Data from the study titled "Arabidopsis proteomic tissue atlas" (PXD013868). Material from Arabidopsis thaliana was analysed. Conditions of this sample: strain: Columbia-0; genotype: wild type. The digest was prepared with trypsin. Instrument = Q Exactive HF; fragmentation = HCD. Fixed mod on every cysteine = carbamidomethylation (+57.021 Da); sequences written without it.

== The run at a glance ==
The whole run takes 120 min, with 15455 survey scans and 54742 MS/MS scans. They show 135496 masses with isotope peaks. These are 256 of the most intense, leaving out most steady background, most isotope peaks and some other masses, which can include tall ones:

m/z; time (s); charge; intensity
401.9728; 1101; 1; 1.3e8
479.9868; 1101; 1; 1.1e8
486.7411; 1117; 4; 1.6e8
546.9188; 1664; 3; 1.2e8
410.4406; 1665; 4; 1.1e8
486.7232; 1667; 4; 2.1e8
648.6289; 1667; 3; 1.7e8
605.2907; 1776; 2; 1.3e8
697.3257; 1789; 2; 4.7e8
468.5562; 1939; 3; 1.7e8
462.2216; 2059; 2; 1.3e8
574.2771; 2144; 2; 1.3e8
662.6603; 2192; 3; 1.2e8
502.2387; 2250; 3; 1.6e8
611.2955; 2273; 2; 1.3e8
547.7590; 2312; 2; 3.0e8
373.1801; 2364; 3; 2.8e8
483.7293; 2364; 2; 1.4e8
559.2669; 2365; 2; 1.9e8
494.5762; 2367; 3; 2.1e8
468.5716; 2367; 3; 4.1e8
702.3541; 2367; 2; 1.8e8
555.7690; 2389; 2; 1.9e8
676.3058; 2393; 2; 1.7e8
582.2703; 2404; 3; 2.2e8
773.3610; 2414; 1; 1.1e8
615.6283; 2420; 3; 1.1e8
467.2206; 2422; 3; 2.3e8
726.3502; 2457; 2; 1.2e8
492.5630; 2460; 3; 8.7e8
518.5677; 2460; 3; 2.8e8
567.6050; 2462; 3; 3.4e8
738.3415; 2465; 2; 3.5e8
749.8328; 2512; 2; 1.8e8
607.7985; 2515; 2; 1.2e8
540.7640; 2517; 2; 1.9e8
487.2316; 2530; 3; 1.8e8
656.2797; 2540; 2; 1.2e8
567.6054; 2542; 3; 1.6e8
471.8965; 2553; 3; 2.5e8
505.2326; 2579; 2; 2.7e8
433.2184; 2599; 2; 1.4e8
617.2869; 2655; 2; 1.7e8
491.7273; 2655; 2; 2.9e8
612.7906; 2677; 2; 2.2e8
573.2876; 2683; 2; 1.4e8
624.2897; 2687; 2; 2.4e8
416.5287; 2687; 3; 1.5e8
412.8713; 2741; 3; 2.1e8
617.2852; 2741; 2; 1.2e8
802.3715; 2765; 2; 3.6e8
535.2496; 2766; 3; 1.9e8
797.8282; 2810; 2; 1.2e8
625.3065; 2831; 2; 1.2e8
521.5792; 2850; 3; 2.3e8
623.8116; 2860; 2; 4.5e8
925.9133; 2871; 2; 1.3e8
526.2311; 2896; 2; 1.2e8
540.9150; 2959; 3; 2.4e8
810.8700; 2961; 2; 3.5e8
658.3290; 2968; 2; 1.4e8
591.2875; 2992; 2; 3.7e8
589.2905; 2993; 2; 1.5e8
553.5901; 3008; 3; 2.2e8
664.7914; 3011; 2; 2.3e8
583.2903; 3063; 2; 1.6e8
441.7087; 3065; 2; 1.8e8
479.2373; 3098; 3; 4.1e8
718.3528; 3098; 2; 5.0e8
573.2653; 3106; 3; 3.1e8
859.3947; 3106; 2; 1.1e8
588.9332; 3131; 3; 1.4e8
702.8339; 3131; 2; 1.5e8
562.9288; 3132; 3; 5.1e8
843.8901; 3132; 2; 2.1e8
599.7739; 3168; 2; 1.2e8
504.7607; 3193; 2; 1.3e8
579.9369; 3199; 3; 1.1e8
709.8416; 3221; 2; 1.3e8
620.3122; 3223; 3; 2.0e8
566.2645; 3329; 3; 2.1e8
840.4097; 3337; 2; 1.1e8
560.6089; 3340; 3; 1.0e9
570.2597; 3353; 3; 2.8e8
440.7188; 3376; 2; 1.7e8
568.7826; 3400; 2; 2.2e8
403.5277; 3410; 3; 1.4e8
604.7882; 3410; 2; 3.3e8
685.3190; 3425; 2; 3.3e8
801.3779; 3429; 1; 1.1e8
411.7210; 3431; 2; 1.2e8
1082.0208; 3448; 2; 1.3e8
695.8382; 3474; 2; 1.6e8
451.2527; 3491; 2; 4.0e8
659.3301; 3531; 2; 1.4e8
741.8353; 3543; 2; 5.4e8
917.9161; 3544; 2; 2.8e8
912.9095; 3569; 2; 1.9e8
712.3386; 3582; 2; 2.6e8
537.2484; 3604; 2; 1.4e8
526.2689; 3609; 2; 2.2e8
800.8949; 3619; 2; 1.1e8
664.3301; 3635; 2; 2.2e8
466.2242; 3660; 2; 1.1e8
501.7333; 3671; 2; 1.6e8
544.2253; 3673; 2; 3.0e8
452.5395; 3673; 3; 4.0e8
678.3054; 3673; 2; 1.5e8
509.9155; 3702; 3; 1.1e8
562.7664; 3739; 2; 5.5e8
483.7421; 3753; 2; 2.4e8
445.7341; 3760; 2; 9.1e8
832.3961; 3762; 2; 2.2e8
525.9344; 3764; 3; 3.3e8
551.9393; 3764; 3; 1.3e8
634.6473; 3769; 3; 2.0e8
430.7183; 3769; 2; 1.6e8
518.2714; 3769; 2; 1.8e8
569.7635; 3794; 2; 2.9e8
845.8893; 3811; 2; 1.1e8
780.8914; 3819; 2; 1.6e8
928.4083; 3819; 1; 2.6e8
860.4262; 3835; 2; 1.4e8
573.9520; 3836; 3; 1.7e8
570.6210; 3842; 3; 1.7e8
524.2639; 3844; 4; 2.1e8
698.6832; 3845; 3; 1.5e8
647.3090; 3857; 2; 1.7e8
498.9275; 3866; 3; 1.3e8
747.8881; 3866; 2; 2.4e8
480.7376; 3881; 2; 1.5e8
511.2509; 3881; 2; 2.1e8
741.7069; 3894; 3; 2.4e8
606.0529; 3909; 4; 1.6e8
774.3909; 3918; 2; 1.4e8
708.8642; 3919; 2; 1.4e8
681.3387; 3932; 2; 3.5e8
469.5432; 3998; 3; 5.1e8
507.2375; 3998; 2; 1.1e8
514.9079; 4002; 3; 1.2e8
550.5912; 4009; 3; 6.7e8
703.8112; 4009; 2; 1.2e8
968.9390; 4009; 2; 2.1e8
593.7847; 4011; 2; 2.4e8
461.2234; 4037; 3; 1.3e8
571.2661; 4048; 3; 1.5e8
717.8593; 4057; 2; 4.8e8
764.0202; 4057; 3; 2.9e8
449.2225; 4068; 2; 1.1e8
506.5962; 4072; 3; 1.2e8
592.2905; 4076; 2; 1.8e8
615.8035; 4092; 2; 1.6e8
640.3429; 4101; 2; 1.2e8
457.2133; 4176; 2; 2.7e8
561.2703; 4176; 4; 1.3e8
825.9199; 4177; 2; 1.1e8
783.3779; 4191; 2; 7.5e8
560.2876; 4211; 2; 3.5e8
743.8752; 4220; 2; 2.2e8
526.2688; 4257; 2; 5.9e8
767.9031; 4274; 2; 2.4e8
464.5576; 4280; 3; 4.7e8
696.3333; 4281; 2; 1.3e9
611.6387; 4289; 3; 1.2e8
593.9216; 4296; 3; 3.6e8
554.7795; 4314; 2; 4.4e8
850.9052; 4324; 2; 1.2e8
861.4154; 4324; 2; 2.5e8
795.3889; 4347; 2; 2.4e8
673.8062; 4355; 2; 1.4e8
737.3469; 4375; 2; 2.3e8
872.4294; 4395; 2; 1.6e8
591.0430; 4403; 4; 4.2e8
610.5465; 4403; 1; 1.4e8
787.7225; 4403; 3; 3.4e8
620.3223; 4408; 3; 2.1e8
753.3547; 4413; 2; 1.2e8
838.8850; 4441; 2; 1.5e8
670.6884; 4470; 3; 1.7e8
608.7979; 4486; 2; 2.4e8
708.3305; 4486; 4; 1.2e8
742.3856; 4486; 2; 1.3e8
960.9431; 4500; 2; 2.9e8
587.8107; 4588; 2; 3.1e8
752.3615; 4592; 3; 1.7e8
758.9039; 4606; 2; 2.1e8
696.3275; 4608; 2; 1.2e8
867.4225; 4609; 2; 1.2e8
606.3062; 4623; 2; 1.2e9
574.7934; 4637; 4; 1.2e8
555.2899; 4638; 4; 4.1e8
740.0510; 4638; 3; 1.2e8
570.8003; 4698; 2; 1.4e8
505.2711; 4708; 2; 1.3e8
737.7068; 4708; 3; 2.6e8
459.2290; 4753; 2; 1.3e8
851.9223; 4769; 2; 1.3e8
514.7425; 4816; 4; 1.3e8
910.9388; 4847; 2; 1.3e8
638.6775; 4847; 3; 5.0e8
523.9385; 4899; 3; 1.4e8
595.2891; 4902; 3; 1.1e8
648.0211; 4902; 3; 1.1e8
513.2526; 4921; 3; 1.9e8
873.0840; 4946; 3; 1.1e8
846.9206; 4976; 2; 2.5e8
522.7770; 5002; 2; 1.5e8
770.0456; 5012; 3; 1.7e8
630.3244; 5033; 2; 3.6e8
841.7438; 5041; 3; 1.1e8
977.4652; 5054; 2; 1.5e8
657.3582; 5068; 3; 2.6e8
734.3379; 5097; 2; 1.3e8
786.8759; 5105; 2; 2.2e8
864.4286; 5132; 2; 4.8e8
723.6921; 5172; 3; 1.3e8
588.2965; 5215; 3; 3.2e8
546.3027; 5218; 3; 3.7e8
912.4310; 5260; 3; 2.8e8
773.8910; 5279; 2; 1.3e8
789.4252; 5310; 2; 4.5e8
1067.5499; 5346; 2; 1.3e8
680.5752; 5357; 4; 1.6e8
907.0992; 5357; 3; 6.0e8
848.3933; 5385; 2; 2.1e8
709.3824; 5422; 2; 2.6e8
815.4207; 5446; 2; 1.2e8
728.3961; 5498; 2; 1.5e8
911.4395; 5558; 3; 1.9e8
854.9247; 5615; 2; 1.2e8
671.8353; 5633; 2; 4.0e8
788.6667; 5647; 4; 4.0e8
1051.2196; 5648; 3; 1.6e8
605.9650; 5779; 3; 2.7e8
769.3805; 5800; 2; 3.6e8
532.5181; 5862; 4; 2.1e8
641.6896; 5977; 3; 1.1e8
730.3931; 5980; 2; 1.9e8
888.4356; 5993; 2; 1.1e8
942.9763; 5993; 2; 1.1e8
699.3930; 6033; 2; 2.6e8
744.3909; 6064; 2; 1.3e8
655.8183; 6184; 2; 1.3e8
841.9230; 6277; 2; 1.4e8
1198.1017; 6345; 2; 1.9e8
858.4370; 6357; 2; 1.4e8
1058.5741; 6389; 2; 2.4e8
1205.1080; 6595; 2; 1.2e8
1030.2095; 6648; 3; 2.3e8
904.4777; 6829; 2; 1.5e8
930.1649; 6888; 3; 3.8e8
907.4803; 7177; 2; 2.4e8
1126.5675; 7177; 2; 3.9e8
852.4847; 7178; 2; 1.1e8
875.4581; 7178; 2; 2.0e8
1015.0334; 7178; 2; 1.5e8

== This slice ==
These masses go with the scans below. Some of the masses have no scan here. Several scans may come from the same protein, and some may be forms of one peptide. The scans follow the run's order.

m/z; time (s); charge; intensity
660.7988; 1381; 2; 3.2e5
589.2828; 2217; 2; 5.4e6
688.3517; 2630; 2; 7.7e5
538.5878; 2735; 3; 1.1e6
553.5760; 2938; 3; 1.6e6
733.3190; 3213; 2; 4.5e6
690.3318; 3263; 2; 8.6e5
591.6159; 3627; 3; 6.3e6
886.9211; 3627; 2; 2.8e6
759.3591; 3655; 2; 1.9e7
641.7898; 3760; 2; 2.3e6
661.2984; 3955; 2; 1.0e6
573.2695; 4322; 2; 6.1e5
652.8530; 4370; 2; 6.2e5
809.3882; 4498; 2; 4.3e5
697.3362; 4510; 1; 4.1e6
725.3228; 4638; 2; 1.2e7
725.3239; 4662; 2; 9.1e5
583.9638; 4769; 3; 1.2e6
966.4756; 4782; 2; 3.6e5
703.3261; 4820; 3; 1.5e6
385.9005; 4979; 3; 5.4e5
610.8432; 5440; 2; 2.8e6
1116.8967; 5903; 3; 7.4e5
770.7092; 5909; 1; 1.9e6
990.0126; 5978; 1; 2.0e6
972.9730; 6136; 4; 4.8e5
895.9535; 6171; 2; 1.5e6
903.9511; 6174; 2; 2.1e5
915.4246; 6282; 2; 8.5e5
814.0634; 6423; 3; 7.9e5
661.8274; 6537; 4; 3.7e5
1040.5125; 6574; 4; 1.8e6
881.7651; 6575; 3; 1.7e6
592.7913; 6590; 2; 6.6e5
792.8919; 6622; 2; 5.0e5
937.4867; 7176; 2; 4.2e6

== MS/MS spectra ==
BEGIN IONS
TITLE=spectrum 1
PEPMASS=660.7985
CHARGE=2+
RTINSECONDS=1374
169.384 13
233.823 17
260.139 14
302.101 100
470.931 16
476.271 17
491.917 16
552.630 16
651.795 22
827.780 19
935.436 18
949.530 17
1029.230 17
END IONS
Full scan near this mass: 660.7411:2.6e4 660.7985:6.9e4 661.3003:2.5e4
Ion assignments:
476.271	y4
651.795	precursor-H2O++
935.436	y8
Match: QEQDESQSELK - about even
From: Conserved oligomeric Golgi complex subunit 1 (COG1, Q9FFF3), if the peptide is right

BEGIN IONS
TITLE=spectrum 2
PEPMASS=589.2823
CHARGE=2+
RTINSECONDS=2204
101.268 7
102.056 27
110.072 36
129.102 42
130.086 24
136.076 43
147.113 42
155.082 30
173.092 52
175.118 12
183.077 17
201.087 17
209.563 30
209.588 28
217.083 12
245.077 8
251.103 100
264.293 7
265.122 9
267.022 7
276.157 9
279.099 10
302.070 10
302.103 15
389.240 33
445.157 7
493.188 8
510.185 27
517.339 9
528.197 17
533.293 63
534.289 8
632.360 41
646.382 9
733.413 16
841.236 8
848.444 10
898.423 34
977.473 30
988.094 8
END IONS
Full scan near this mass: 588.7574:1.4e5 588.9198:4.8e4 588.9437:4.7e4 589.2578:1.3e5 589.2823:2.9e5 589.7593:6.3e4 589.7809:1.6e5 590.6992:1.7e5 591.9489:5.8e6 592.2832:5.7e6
Ion assignments:
102.056	a1
129.102	y1-H2O
130.086	y1-NH3
147.113	y1
173.092	a2
183.077	b2-H2O
201.087	b2
445.157	b4
528.197	b5-H2O
533.293	y5
632.360	y6
733.413	y7
848.444	y8
977.473	y9
Match: EAEDTVGESIK - almost certain
From: NAC domain-containing protein 62 (NAC062, Q9SCK6)

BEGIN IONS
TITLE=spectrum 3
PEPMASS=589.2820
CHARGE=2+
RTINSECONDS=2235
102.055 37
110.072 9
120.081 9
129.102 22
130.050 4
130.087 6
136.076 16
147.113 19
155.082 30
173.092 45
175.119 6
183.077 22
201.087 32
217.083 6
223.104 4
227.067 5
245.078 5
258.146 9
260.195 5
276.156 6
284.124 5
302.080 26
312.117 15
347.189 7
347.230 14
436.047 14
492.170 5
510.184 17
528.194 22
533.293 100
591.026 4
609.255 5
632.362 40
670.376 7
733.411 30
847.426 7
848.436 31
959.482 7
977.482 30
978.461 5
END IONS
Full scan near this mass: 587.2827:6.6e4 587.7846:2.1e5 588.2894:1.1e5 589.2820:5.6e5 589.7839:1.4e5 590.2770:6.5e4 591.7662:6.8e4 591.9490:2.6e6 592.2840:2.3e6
The same precursor as scan 2. Recurring here: that scan's b2, y1, y5, y6, y7, y8 and y9.
Ion assignments:
102.055	a1
129.102	y1-H2O
130.087	y1-NH3
147.113	y1
173.092	a2
183.077	b2-H2O
201.087	b2
217.083	int(DT)
227.067	int(ED-H2O)
245.078	int(ED)
258.146	y5-H2O++
260.195	y2
312.117	b3-H2O
347.230	y3
528.194	b5-H2O
533.293	y5
632.362	y6
733.411	y7
848.436	y8
959.482	y9-H2O
977.482	y9
Match: EAEDTVGESIK - almost certain
From: NAC domain-containing protein 62 (NAC062, Q9SCK6)

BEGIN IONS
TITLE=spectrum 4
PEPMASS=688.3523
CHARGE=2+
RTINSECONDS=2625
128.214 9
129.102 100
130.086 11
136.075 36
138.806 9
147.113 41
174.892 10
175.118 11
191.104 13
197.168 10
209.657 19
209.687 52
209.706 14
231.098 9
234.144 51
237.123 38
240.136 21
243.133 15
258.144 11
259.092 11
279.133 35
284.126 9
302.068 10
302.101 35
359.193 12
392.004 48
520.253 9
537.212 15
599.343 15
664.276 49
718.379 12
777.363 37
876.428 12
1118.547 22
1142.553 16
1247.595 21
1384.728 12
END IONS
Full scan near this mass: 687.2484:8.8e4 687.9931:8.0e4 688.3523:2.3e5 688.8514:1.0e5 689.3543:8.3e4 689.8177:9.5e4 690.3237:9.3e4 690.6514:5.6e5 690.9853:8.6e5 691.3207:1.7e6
Ion assignments:
129.102	y1-H2O
130.086	y1-NH3
147.113	y1
234.144	y2
240.136	b2-H2O
258.144	b2
359.193	a3
599.343	b5
664.276	y6
777.363	y7
876.428	y8
1118.547	y10
1142.553	b10
1247.595	y11
Match: KEELVLGEEDSK - almost certain
From: NAC domain-containing protein 62 (NAC062, Q9SCK6)

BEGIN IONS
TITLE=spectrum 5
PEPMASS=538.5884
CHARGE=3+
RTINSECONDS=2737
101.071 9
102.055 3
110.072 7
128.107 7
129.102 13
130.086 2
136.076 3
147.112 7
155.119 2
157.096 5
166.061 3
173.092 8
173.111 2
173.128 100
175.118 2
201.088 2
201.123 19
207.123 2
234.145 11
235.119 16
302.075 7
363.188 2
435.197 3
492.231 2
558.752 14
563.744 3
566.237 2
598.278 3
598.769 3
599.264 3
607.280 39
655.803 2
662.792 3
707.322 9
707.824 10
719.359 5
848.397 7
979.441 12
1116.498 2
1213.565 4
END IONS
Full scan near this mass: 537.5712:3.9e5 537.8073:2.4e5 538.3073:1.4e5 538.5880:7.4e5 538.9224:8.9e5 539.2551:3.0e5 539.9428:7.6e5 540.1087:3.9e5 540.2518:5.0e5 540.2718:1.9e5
Ion assignments:
102.055	imm. E
110.072	imm. H
129.102	y1-H2O
130.086	y1-NH3
147.112	y1
173.092	y3-H2O++
173.128	a2
201.088	int(AE)
201.123	b2
207.123	int(PH-CO)
234.145	y2
235.119	int(PH)
363.188	y3
435.197	int(AEPH)
492.231	y4
558.752	y9++
598.278	y10-H2O++
598.769	y10-NH3++
607.280	y10++
662.792	y11-H2O++
707.322	y12++
707.824	y12++ iso1
719.359	y6
848.397	y7
979.441	y8
1116.498	y9
1213.565	y10
Match: TVAEPHMELNEESK - almost certain
From: hypothetical protein (At3g59670, A0A5S9XP21)

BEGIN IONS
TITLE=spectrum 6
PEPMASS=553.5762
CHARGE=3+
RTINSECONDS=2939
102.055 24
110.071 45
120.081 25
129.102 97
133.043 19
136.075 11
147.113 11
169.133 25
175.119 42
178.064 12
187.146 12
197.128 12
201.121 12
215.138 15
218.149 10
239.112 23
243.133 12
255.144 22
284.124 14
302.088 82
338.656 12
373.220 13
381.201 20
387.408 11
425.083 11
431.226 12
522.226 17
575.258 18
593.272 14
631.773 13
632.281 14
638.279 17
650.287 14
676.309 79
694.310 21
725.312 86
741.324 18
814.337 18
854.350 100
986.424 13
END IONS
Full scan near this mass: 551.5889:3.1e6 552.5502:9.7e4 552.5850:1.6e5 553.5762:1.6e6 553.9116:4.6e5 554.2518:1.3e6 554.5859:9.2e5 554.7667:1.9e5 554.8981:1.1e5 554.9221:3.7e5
Ion assignments: none made
Match: unknown

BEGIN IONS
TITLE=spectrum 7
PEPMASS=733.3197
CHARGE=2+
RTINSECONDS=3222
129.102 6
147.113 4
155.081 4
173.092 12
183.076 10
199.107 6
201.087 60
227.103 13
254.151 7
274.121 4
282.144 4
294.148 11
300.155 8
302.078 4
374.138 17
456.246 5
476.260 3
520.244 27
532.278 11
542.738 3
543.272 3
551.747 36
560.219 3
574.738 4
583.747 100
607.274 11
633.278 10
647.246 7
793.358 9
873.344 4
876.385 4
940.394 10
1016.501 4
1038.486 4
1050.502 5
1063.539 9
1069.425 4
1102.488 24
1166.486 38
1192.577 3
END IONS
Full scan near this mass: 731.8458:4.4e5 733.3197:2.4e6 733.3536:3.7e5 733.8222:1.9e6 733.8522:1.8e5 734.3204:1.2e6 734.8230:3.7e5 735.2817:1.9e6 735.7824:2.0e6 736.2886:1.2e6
Ion assignments:
129.102	y1-H2O
147.113	y1
173.092	a2
183.076	b2-H2O
199.107	int(PE-CO)
201.087	b2
227.103	int(PE)
274.121	int(WS)
282.144	b3-H2O
294.148	y2
300.155	b3
374.138	int(PEM(ox))
456.246	y4-CH4SO
520.244	y4
551.747	y9-CH4SO++
560.219	int(PEM(ox)W)
574.738	y9-H2O++
583.747	y9++
607.274	y5
633.278	y10++
647.246	int(PEM(ox)WS)
793.358	y6
940.394	y7
1069.425	y8
1102.488	y9-CH4SO
1166.486	y9
Match: EAVPEM(ox)WSPEM(ox)K - almost certain
From: Anaerobic nitrite reductase AHB1 (AHB1, O24520)

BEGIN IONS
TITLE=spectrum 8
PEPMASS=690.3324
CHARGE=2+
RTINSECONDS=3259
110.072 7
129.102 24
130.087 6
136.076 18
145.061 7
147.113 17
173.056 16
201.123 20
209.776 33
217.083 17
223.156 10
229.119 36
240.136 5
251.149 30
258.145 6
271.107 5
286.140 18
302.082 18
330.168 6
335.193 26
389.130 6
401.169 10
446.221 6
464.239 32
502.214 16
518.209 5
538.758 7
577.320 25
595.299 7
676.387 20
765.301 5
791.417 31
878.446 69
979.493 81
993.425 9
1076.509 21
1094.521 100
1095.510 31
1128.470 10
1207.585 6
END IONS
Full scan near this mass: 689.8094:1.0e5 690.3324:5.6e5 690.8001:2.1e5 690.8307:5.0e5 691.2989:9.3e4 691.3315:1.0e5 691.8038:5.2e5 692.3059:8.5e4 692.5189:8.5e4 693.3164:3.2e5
Ion assignments:
129.102	y1-H2O
130.087	y1-NH3
145.061	a2
147.113	y1
173.056	b2
201.123	int(DI-CO)
217.083	int(DT)
229.119	int(DI)
258.145	a3
286.140	b3
330.168	int(IDT)
335.193	y3
401.169	b4
446.221	y4-H2O
464.239	y4
502.214	b5
538.758	y10-H2O++
577.320	y5
595.299	y11-H2O++
676.387	y6
791.417	y7
878.446	y8
979.493	y9
1076.509	y10-H2O
1094.521	y10
Match: GDIDTSDVIESTK - almost certain
From: Seipin-2 (SEI2, F4I340)

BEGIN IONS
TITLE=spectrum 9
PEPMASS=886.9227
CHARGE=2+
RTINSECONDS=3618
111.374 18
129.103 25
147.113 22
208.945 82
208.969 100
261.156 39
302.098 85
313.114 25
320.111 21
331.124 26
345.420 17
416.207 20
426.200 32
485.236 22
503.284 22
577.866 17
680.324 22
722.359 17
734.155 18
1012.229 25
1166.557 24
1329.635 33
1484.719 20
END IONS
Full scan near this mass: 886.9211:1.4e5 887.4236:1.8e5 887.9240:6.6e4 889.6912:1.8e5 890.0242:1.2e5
Ion assignments:
129.103	y1-H2O
147.113	y1
261.156	y2
313.114	b4-H2O
331.124	b4
426.200	b5-H2O
503.284	y4
1329.635	y11
Match: GGESIYGSKFEDEINK - highly likely
From: Peptidyl-prolyl cis-trans isomerase CYP18-2 (CYP18-2, Q9SIH1)

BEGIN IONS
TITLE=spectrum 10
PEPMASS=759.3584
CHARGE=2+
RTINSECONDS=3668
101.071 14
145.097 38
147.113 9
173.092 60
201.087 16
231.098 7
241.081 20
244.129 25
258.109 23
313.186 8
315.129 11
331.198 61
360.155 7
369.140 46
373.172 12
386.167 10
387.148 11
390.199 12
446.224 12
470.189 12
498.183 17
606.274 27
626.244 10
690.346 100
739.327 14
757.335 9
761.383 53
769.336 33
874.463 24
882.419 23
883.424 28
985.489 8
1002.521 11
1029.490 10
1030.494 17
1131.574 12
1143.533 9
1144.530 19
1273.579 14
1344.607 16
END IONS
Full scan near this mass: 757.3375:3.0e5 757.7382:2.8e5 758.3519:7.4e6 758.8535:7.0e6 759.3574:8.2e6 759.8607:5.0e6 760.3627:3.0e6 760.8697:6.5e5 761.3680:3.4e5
Ion assignments:
101.071	imm. Q
147.113	y1
231.098	a2
241.081	b2-H2O
258.109	int(EQ)
313.186	y3-H2O
331.198	y3
360.155	int(PFD)
369.140	b3-H2O
386.167	int(QEQ)
387.148	b3
446.224	y4
498.183	b4-H2O
626.244	b5-H2O
690.346	y6
739.327	b6-H2O
757.335	b6
761.383	y7
874.463	y8
985.489	y9-NH3
1002.521	y9
1131.574	y10
Match: EEQEQLAPFDPSK - almost certain
From: Eukaryotic translation initiation factor 2 subunit beta (EIF2B, Q41969)

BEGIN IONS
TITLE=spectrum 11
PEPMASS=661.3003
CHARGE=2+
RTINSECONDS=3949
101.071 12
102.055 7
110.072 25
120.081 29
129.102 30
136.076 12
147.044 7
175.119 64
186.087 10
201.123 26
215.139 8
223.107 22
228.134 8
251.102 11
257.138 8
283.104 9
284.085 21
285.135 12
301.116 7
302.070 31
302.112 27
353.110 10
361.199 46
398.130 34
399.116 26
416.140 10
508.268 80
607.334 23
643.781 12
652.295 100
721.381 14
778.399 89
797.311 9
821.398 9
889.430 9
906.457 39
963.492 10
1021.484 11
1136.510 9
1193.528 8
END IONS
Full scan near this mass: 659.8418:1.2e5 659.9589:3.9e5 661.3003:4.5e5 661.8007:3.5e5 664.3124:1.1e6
Ion assignments:
101.071	a1
120.081	imm. F
175.119	y1
186.087	b2
283.104	b3-H2O
284.085	b3-NH3
301.116	b3
361.199	y2
398.130	b4-H2O
399.116	b4-NH3
416.140	b4
508.268	y3
607.334	y4
652.295	precursor-H2O++
721.381	y5
778.399	y6
797.311	b8-NH3
889.430	y7-NH3
906.457	y7
1021.484	y8
1136.510	y9
1193.528	y10
Match: QGDDQGNVFWR - almost certain
From: Neutral ceramidase 2 (NCER2, Q304B9)

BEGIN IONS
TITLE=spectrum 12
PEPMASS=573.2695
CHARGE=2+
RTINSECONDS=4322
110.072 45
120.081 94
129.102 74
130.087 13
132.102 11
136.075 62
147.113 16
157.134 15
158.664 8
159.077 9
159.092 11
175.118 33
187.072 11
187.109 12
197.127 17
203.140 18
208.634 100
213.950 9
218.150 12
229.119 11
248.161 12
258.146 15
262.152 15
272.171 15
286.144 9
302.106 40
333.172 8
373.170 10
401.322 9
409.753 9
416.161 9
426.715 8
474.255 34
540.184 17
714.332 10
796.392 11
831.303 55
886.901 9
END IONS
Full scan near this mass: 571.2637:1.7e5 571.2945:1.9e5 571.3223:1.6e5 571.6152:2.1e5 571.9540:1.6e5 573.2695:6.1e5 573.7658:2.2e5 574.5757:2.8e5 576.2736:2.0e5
Ion assignments: none made
Match: no peptide assigned

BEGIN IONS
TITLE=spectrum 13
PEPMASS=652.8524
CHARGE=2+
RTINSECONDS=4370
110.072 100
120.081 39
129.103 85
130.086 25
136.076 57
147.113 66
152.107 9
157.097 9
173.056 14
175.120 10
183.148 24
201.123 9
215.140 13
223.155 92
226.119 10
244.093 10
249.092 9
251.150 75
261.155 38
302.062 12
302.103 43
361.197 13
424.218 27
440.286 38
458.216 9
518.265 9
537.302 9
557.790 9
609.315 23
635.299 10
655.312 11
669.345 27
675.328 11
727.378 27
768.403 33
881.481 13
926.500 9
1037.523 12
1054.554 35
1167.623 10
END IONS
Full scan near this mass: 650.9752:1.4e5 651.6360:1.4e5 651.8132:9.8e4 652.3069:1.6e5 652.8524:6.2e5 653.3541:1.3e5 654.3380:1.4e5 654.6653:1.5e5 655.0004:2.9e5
Ion assignments:
110.072	imm. H
120.081	imm. F
129.103	y1-H2O
130.086	y1-NH3
136.076	imm. Y
147.113	y1
223.155	a2
251.150	b2
261.155	y2
361.197	b3-H2O
424.218	y3
537.302	y4
655.312	b5
768.403	b6
881.481	b7
926.500	y7
1037.523	y8-NH3
1054.554	y8
Match: HIQFEILYNK - almost certain
From: Transmembrane 9 superfamily member 2 (TMN2, Q940S0) (or a close relative)

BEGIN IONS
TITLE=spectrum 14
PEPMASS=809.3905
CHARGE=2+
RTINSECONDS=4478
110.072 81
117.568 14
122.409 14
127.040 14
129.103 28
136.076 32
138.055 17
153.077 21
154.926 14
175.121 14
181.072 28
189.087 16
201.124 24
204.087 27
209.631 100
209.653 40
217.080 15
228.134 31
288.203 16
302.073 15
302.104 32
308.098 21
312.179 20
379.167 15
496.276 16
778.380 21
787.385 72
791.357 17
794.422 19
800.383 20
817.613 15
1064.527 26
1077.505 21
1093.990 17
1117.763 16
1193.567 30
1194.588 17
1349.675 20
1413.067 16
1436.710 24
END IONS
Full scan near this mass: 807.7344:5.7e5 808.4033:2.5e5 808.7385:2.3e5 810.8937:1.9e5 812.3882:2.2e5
Ion assignments: none made
Match: no peptide assigned

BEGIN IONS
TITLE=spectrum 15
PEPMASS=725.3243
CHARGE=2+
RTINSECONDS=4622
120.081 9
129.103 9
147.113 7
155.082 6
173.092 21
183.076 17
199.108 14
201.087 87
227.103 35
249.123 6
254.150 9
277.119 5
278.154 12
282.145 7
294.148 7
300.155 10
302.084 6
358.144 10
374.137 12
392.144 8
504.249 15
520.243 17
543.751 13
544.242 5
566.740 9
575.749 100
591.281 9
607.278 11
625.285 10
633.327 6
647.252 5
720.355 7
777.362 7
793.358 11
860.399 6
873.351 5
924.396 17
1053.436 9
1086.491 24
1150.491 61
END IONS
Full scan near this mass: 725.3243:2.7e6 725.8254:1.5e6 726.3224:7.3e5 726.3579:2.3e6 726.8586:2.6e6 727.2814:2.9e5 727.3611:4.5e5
Relative to scan 7, this peptide measures about 15.99 Da lighter. Shared peaks include scan 7's b2, b3 and y1. Moved by the same mass: that scan's y2 to 278.154, y4 to 504.249, y5 to 591.281, y6 to 777.362, y7 to 924.396.
Ion assignments:
129.103	y1-H2O
147.113	y1
173.092	a2
183.076	b2-H2O
199.108	int(PE-CO)
201.087	b2
227.103	int(PE)
278.154	y2
282.145	b3-H2O
300.155	b3
358.144	int(PEM)
374.137	int(PEM(ox))
504.249	y4
543.751	y9-CH4SO++
566.740	y9-H2O++
575.749	y9++
591.281	y5
625.285	y10++
647.252	int(PEM(ox)WS)
777.362	y6
860.399	y7-CH4SO
924.396	y7
1053.436	y8
1086.491	y9-CH4SO
1150.491	y9
Match: EAVPEM(ox)WSPEMK - more likely than not; alternatively EAVPEMWSPEM(ox)K - less likely
From: Anaerobic nitrite reductase AHB1 (AHB1, O24520)

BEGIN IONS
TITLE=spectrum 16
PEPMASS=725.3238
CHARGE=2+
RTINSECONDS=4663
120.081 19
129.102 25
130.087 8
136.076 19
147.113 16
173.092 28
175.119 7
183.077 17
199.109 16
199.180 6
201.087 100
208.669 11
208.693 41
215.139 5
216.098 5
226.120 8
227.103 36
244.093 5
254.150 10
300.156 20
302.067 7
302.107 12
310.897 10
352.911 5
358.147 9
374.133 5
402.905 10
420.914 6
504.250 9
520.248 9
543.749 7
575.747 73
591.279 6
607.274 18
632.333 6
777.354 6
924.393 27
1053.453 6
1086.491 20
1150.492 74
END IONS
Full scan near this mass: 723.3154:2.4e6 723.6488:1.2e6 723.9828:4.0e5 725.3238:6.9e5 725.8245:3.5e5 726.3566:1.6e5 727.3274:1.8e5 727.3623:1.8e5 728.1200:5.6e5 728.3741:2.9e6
Against scan 7, this peptide measures about 15.99 Da lighter. The peaks in common include that scan's b2, b3 and y1. Shifted by that mass: that scan's y4 to 504.250, y5 to 591.279, y6 to 777.354, y7 to 924.393, y9 to 1150.492.
Ion assignments:
129.102	y1-H2O
130.087	y1-NH3
147.113	y1
173.092	a2
183.077	b2-H2O
199.109	int(PE-CO)
201.087	b2
227.103	int(PE)
300.156	b3
504.250	y4
543.749	y9-CH4SO++
575.747	y9++
591.279	y5
777.354	y6
924.393	y7
1086.491	y9-CH4SO
1150.492	y9
Match: EAVPEM(ox)WSPEMK - highly likely
From: Anaerobic nitrite reductase AHB1 (AHB1, O24520)

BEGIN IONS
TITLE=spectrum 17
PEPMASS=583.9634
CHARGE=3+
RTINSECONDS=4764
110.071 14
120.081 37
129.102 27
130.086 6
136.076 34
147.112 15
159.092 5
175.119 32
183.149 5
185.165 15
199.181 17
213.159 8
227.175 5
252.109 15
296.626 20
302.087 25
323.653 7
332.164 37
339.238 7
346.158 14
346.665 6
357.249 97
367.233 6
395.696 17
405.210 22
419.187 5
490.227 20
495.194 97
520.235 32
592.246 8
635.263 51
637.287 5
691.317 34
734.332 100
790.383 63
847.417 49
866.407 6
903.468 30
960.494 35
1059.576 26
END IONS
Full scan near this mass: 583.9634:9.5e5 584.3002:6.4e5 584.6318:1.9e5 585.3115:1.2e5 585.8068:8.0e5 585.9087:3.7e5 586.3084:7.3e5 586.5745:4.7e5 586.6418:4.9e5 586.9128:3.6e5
Ion assignments:
110.071	imm. H
175.119	y1
185.165	int(VI-CO)
199.181	int(II-CO)
213.159	int(VI)
227.175	int(II)
252.109	b2
296.626	b5++
346.158	b6++
395.696	b7++
405.210	y3
495.194	b4
520.235	y4
592.246	b5
635.263	y5
691.317	b6
734.332	y6
790.383	b7
847.417	y7
903.468	b8
960.494	y8
1059.576	y9
Match: NHENPVVIIVDDTER - almost certain
From: Origin of replication complex subunit 3 (ORC3, Q6E7H0)

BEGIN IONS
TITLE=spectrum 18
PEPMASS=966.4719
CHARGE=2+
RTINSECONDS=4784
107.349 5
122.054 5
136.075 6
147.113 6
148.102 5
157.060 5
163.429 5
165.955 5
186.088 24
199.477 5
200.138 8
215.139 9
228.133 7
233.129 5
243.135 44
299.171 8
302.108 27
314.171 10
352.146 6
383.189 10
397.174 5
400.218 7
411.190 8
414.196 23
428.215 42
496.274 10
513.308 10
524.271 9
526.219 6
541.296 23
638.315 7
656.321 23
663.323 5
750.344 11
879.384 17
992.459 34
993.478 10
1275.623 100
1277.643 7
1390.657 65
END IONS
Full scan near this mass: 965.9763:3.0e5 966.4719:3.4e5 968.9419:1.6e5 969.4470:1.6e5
Ion assignments:
147.113	y1
186.088	int(AN)
200.138	int(NI-CO)
215.139	a2
228.133	int(NI)
243.135	b2
299.171	int(ANI)
314.171	b3
400.218	a4
411.190	b4-NH3
414.196	int(ANID)
428.215	b4
524.271	b5-NH3
541.296	b5
638.315	y12++
656.321	b6
663.323	y6
750.344	y7
879.384	y8
992.459	y9
1275.623	y12
1390.657	y13
Match: LEANIDPSVLESCGEGIK at M+1 - almost certain
From: hypothetical protein (At3g59670, A0A5S9XP21)

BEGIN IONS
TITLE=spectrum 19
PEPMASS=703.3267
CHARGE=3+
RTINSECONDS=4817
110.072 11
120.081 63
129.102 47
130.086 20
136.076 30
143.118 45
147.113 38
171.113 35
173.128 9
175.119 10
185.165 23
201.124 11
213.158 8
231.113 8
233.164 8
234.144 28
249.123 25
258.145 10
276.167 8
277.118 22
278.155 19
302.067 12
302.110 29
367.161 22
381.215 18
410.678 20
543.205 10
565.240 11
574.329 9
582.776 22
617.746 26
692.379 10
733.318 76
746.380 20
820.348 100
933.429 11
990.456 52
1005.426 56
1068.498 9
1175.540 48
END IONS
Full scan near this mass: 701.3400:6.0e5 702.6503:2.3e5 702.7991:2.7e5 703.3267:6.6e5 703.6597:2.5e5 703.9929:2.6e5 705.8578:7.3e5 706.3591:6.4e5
Ion assignments:
120.081	imm. F
129.102	y1-H2O
130.086	y1-NH3
143.118	int(LG-CO)
147.113	y1
171.113	int(LG)
173.128	int(IS-CO)
201.124	int(IS)
258.145	int(GIS)
276.167	b2
278.155	y2
367.161	y6++
410.678	y7++
565.240	b4
733.318	y6
820.348	y7
933.429	y8
990.456	y9
1005.426	b8
1175.540	b10
Match: KFCEPLDDLGISPNEDMK - almost certain
From: Origin of replication complex subunit 5 (ORC5, Q6EWX0)

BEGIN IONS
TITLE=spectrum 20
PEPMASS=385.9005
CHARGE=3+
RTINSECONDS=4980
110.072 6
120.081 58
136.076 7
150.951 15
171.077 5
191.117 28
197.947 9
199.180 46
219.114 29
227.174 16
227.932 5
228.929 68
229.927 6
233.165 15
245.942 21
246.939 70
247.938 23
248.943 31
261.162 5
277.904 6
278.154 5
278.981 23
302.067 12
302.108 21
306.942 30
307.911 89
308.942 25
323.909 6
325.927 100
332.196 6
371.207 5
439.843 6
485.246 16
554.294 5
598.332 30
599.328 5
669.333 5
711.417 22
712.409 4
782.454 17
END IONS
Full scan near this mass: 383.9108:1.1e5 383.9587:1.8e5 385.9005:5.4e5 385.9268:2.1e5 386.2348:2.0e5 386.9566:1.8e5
Ion assignments:
110.072	imm. H
120.081	imm. F
199.180	a2
227.174	b2
332.196	int(LFA)
371.207	y3
485.246	y4
598.332	y5
711.417	y6
782.454	y7
Match: LLFALLNHSK - almost certain
From: Conserved oligomeric Golgi complex subunit 1 (COG1, Q9FFF3)

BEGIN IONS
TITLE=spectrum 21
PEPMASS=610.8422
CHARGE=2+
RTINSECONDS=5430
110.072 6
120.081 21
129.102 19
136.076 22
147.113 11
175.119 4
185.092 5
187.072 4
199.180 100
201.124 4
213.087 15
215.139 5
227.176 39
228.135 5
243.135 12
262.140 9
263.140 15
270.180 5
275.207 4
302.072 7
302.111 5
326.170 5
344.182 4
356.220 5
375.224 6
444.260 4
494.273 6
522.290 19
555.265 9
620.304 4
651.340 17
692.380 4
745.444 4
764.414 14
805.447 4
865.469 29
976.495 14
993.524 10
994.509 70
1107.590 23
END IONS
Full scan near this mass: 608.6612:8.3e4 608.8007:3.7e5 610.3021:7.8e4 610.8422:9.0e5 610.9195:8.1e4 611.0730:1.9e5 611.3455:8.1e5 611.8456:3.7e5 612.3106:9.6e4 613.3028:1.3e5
Ion assignments:
120.081	imm. F
129.102	y1-H2O
147.113	y1
199.180	a2
215.139	int(TI)
227.176	b2
243.135	int(LE)
262.140	y2
326.170	y5++
344.182	int(LET)
356.220	b3
375.224	y3
522.290	y4
651.340	y5
764.414	y6
865.469	y7
976.495	y8-H2O
994.509	y8
1107.590	y9
Match: ILETIEFLDK - almost certain
From: Mitochondrial transcription termination factor family protein (MTERF26, A0A178V165)

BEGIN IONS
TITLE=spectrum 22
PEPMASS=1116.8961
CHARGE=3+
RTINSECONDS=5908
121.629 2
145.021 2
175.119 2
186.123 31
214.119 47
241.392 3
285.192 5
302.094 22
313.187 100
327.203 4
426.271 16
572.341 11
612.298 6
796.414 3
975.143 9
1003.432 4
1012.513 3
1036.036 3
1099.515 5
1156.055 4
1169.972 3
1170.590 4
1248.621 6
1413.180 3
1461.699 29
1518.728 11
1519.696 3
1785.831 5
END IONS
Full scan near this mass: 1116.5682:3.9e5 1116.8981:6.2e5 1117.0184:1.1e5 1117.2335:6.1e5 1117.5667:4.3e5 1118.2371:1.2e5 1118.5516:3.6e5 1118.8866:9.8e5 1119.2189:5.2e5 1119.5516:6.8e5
Ion assignments: none made
Match: unknown

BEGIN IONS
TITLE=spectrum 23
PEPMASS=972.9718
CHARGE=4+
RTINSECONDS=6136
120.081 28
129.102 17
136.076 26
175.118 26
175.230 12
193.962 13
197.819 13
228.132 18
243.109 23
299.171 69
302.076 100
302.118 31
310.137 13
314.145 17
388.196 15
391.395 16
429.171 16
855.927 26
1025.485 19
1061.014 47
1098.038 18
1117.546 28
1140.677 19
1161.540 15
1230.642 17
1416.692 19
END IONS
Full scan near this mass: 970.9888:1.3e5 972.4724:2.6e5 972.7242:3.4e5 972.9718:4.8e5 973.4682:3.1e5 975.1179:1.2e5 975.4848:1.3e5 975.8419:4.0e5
Ion assignments: none made
Match: no peptide assigned

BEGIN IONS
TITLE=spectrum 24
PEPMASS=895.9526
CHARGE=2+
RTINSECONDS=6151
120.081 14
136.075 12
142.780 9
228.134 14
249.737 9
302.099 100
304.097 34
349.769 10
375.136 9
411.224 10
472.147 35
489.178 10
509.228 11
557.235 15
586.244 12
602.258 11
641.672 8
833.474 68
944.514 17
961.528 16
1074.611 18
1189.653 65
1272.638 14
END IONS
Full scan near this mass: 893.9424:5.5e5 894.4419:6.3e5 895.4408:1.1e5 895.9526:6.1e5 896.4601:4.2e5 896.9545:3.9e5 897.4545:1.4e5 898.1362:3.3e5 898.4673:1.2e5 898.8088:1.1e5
Ion assignments:
136.075	imm. Y
228.134	int(NI)
304.097	b3
375.136	b4
472.147	b5-NH3
489.178	b5
602.258	b6
833.474	y7
944.514	y8-NH3
961.528	y8
1074.611	y9
1189.653	y10
Match: MGDANIDIQPYLEALK - highly likely
From: Protein C2-DOMAIN ABA-RELATED 10 (CAR10, Q9ZVF1)

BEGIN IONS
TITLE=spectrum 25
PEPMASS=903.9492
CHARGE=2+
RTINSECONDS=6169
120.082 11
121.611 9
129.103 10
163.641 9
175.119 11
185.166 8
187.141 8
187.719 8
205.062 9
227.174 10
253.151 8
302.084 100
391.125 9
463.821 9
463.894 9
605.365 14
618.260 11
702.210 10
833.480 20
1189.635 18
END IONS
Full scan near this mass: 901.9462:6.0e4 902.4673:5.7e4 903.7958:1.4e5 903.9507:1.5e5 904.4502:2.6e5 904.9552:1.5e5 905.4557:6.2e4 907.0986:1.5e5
Ion assignments:
129.103	y1-H2O
205.062	b2
391.125	b4
1189.635	y10
Match: M(ox)GDANIDIQPYLEALK - highly likely
From: Protein C2-DOMAIN ABA-RELATED 10 (CAR10, Q9ZVF1)

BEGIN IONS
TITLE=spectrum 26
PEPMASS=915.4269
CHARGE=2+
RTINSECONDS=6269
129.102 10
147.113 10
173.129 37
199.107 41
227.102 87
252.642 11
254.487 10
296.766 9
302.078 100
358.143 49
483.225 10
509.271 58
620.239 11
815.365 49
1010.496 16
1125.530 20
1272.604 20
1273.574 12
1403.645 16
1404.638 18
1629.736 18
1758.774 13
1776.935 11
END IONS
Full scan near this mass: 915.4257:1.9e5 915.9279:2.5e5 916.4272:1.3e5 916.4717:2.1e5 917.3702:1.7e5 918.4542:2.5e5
Ion assignments:
129.102	y1-H2O
147.113	y1
173.129	a2
358.143	int(PEM)
509.271	y4
620.239	int(PEMFD)
815.365	y13++
1010.496	y8
1125.530	y9
1272.604	y10
1403.645	y11
1404.638	y11 iso1
1629.736	y13
Match: SLPEMFDDCIISFQK - almost certain
From: Tetraketide alpha-pyrone reductase 2 (TKPR2, Q9CA28)

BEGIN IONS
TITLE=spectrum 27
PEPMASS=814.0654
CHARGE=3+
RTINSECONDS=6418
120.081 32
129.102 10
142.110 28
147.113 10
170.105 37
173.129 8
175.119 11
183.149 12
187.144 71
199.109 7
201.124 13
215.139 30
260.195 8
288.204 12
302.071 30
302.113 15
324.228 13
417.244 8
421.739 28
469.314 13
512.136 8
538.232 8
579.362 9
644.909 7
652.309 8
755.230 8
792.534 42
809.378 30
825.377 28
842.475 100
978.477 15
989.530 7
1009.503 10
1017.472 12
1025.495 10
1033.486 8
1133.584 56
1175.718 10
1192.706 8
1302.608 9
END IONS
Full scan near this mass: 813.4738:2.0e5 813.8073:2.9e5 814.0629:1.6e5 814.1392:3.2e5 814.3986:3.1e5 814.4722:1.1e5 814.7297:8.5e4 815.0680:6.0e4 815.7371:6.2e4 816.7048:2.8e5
Ion assignments: none made
Match: unassigned

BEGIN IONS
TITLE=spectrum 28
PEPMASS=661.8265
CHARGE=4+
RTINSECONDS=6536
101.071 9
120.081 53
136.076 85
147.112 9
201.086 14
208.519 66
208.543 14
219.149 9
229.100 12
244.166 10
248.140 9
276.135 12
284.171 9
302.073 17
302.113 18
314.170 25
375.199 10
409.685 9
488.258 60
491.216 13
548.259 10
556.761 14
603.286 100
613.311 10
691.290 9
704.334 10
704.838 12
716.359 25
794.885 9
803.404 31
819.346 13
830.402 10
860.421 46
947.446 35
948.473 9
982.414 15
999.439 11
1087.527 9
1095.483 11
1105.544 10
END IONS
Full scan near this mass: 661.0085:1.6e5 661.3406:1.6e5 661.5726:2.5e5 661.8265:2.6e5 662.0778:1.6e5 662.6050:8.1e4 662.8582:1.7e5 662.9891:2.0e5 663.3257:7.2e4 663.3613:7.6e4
Ion assignments:
101.071	a1
136.076	imm. Y
201.086	int(AE)
314.170	int(LAE)
409.685	b7-H2O++
488.258	y4
491.216	b8-H2O++
548.259	b9-NH3++
556.761	b9++
603.286	y5
613.311	b10++
691.290	b6-NH3
704.334	b12-H2O++
704.838	b12-NH3++
716.359	y6
803.404	y7
819.346	b7-NH3
860.421	y8
947.446	y9
982.414	b8-NH3
999.439	b8
1087.527	y11-H2O
1095.483	b9-NH3
1105.544	y11
Match: QPDHVMQYLLAELGTSGSLDGQQR at M+1 - highly likely
From: Eukaryotic translation initiation factor 2 subunit beta (EIF2B, Q41969)

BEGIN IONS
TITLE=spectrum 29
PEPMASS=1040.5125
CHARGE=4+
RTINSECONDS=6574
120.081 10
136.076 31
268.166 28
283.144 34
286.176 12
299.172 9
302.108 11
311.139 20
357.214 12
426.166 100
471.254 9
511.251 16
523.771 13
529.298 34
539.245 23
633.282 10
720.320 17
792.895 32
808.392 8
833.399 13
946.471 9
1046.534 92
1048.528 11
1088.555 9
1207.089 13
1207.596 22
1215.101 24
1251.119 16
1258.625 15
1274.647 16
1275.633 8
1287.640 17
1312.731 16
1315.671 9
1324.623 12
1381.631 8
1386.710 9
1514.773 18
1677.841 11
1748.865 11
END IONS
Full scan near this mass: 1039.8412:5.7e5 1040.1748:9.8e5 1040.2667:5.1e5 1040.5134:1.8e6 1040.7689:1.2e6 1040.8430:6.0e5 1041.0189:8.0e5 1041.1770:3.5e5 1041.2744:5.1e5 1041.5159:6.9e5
Ion assignments:
120.081	imm. F
136.076	imm. Y
286.176	y3-NH3
426.166	int(YFD)
523.771	y9++
529.298	y5
792.895	y13++
1046.534	y9
1274.647	y11
Match: EGDTVPLYANKVGPFHNPSETYRYFDLPFCIPEGVK at M+2 - about even
From: Transmembrane 9 superfamily member 2 (TMN2, Q940S0), if the peptide is right

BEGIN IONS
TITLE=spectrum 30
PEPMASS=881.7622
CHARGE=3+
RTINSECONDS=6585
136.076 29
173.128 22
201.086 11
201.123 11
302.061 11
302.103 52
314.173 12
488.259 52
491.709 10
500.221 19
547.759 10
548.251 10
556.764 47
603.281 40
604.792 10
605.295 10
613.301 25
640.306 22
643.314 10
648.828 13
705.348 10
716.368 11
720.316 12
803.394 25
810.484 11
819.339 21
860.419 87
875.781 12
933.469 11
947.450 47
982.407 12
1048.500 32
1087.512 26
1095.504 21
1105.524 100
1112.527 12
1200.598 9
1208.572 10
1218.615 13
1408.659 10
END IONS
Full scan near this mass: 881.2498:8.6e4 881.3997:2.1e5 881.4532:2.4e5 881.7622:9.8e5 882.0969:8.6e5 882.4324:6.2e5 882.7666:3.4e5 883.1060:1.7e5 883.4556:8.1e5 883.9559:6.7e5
Ion assignments:
136.076	imm. Y
173.128	int(SL-CO)
201.086	int(AE)
201.123	int(SL)
314.173	int(LAE)
488.259	y4
491.709	b8-NH3++
500.221	b8++
547.759	b9-H2O++
548.251	b9-NH3++
556.764	b9++
603.281	y5
604.792	b10-NH3++
605.295	b10-NH3++ iso1
613.301	b10++
640.306	b11-NH3++
648.828	b11++
716.368	y6
803.394	y7
819.339	b7-NH3
860.419	y8
947.450	y9
982.407	b8-NH3
1048.500	y10
1087.512	y11-H2O
1095.504	b9-NH3
1105.524	y11
1112.527	b9
1200.598	y12-H2O
1208.572	b10-NH3
1218.615	y12
1408.659	b12-NH3
Match: QPDHVMQYLLAELGTSGSLDGQQR - almost certain
From: Eukaryotic translation initiation factor 2 subunit beta (EIF2B, Q41969)

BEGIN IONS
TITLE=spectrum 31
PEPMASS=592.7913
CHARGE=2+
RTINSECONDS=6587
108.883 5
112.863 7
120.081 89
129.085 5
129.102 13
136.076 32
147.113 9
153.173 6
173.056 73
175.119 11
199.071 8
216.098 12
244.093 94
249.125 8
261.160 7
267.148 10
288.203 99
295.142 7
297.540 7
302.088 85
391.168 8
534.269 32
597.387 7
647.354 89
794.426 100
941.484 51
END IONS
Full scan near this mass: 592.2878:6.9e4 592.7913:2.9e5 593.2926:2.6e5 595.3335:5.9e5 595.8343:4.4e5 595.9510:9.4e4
Ion assignments:
120.081	imm. F
173.056	b2
175.119	y1
216.098	a3
244.093	b3
261.160	int(FL)
267.148	int(FF-CO)
288.203	y2
295.142	int(FF)
391.168	b4
534.269	y4
647.354	y5
794.426	y6
941.484	y7
Match: DGAFFLMDLR - almost certain
From: Zeaxanthin epoxidase, chloroplastic (ZEP, Q9FGC7)

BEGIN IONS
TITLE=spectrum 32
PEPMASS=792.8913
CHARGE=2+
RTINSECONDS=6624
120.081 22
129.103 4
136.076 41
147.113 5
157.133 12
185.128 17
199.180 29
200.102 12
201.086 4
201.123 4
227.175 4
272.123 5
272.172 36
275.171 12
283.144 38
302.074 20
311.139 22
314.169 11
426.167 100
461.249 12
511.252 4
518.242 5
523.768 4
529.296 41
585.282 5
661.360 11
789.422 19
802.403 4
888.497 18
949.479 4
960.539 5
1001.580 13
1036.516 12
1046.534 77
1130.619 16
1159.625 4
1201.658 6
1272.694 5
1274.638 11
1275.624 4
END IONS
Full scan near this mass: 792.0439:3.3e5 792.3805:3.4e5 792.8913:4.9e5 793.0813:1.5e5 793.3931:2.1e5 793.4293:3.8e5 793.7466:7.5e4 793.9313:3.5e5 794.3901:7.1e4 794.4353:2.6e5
Ion assignments:
120.081	imm. F
129.103	y1-H2O
136.076	imm. Y
147.113	y1
283.144	a2
311.139	b2
426.167	b3
518.242	int(LPFC)
523.768	y9++
529.296	y5
802.403	y7
949.479	y8
1046.534	y9
1159.625	y10
1274.638	y11
Match: YFDLPFCIPEGVK - almost certain
From: Transmembrane 9 superfamily member 2 (TMN2, Q940S0) (or a close relative)
Further peaks fit a co-eluting peptide: LAEAAELVSQLWGAK [z=2] - b2 185.128, y3 275.171, b3 314.169, y4 461.249, y7 789.422, y8 888.497, y9 1001.580, y10 1130.619, y11 1201.658, y12 1272.694

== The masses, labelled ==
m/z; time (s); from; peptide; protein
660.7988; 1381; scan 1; QEQDESQSELK (uncertain); COG1, if the peptide is right
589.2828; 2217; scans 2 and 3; EAEDTVGESIK; NAC062
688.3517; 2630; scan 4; KEELVLGEEDSK; NAC062
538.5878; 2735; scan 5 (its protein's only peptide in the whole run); TVAEPHMELNEESK; hypothetical protein (A0A5S9XP21) (rests on one peptide)
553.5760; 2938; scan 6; no label; -
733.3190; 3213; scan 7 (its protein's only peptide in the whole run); EAVPEM(ox)WSPEM(ox)K; AHB1 (rests on one peptide)
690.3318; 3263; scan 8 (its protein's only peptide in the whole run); GDIDTSDVIESTK; SEI2 (rests on one peptide)
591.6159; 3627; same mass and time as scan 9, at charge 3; GGESIYGSKFEDEINK; CYP18-2
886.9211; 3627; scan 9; GGESIYGSKFEDEINK; CYP18-2
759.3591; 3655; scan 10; EEQEQLAPFDPSK; EIF2B
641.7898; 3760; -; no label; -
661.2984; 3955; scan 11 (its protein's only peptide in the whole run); QGDDQGNVFWR; NCER2 (rests on one peptide)
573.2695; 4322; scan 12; no label; -
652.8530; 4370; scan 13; HIQFEILYNK; TMN2 (or a close relative)
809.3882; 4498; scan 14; no label; -
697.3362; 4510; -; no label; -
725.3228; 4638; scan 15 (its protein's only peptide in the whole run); EAVPEM(ox)WSPEMK (site uncertain); AHB1 (rests on one peptide)
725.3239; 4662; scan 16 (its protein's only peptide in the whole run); EAVPEM(ox)WSPEMK; AHB1 (rests on one peptide)
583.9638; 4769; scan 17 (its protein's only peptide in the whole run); NHENPVVIIVDDTER; ORC3 (rests on one peptide)
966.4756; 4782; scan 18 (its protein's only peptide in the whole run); LEANIDPSVLESCGEGIK at M+1; hypothetical protein (A0A5S9XP21) (rests on one peptide)
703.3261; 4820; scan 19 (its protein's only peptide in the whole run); KFCEPLDDLGISPNEDMK; ORC5 (rests on one peptide)
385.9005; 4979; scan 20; LLFALLNHSK; COG1
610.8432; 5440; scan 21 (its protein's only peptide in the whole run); ILETIEFLDK; MTERF26 (rests on one peptide)
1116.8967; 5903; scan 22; no label; -
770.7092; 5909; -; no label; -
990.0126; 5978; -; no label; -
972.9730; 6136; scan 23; no label; -
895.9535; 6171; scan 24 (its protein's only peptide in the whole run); MGDANIDIQPYLEALK; CAR10 (rests on one peptide)
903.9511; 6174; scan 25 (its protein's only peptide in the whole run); M(ox)GDANIDIQPYLEALK; CAR10 (rests on one peptide)
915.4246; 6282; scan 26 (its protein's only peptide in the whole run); SLPEMFDDCIISFQK; TKPR2 (rests on one peptide)
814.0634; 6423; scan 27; no label; -
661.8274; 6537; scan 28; QPDHVMQYLLAELGTSGSLDGQQR at M+1; EIF2B
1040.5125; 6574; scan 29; EGDTVPLYANKVGPFHNPSETYRYFDLPFCIPEGVK at M+2 (uncertain); TMN2, if the peptide is right
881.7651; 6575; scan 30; QPDHVMQYLLAELGTSGSLDGQQR; EIF2B
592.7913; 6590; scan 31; DGAFFLMDLR; ZEP
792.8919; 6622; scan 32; YFDLPFCIPEGVK; TMN2 (or a close relative)
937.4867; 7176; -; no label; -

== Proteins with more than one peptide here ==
- Scans 2, 3 and 4: 2 peptides of NAC domain-containing protein 62 (NAC062, Q9SCK6). These scans cover residues 164-175 and 402-412 of its 469 residues.
- Scans 5 and 18: 2 peptides of hypothetical protein (At3g59670, A0A5S9XP21). These scans cover residues 2-15 and 179-196 of its 517 residues.
- Scans 10, 28 and 30: 2 peptides of Eukaryotic translation initiation factor 2 subunit beta (EIF2B, Q41969). These scans cover residues 10-22 and 173-196 of its 268 residues.
- Scans 13 and 32: 2 peptides of Transmembrane 9 superfamily member 2 (TMN2, Q940S0). These scans cover residues 56-68 and 158-167 of its 592 residues. Each could also come from a close relative. Scan 29 may belong here too.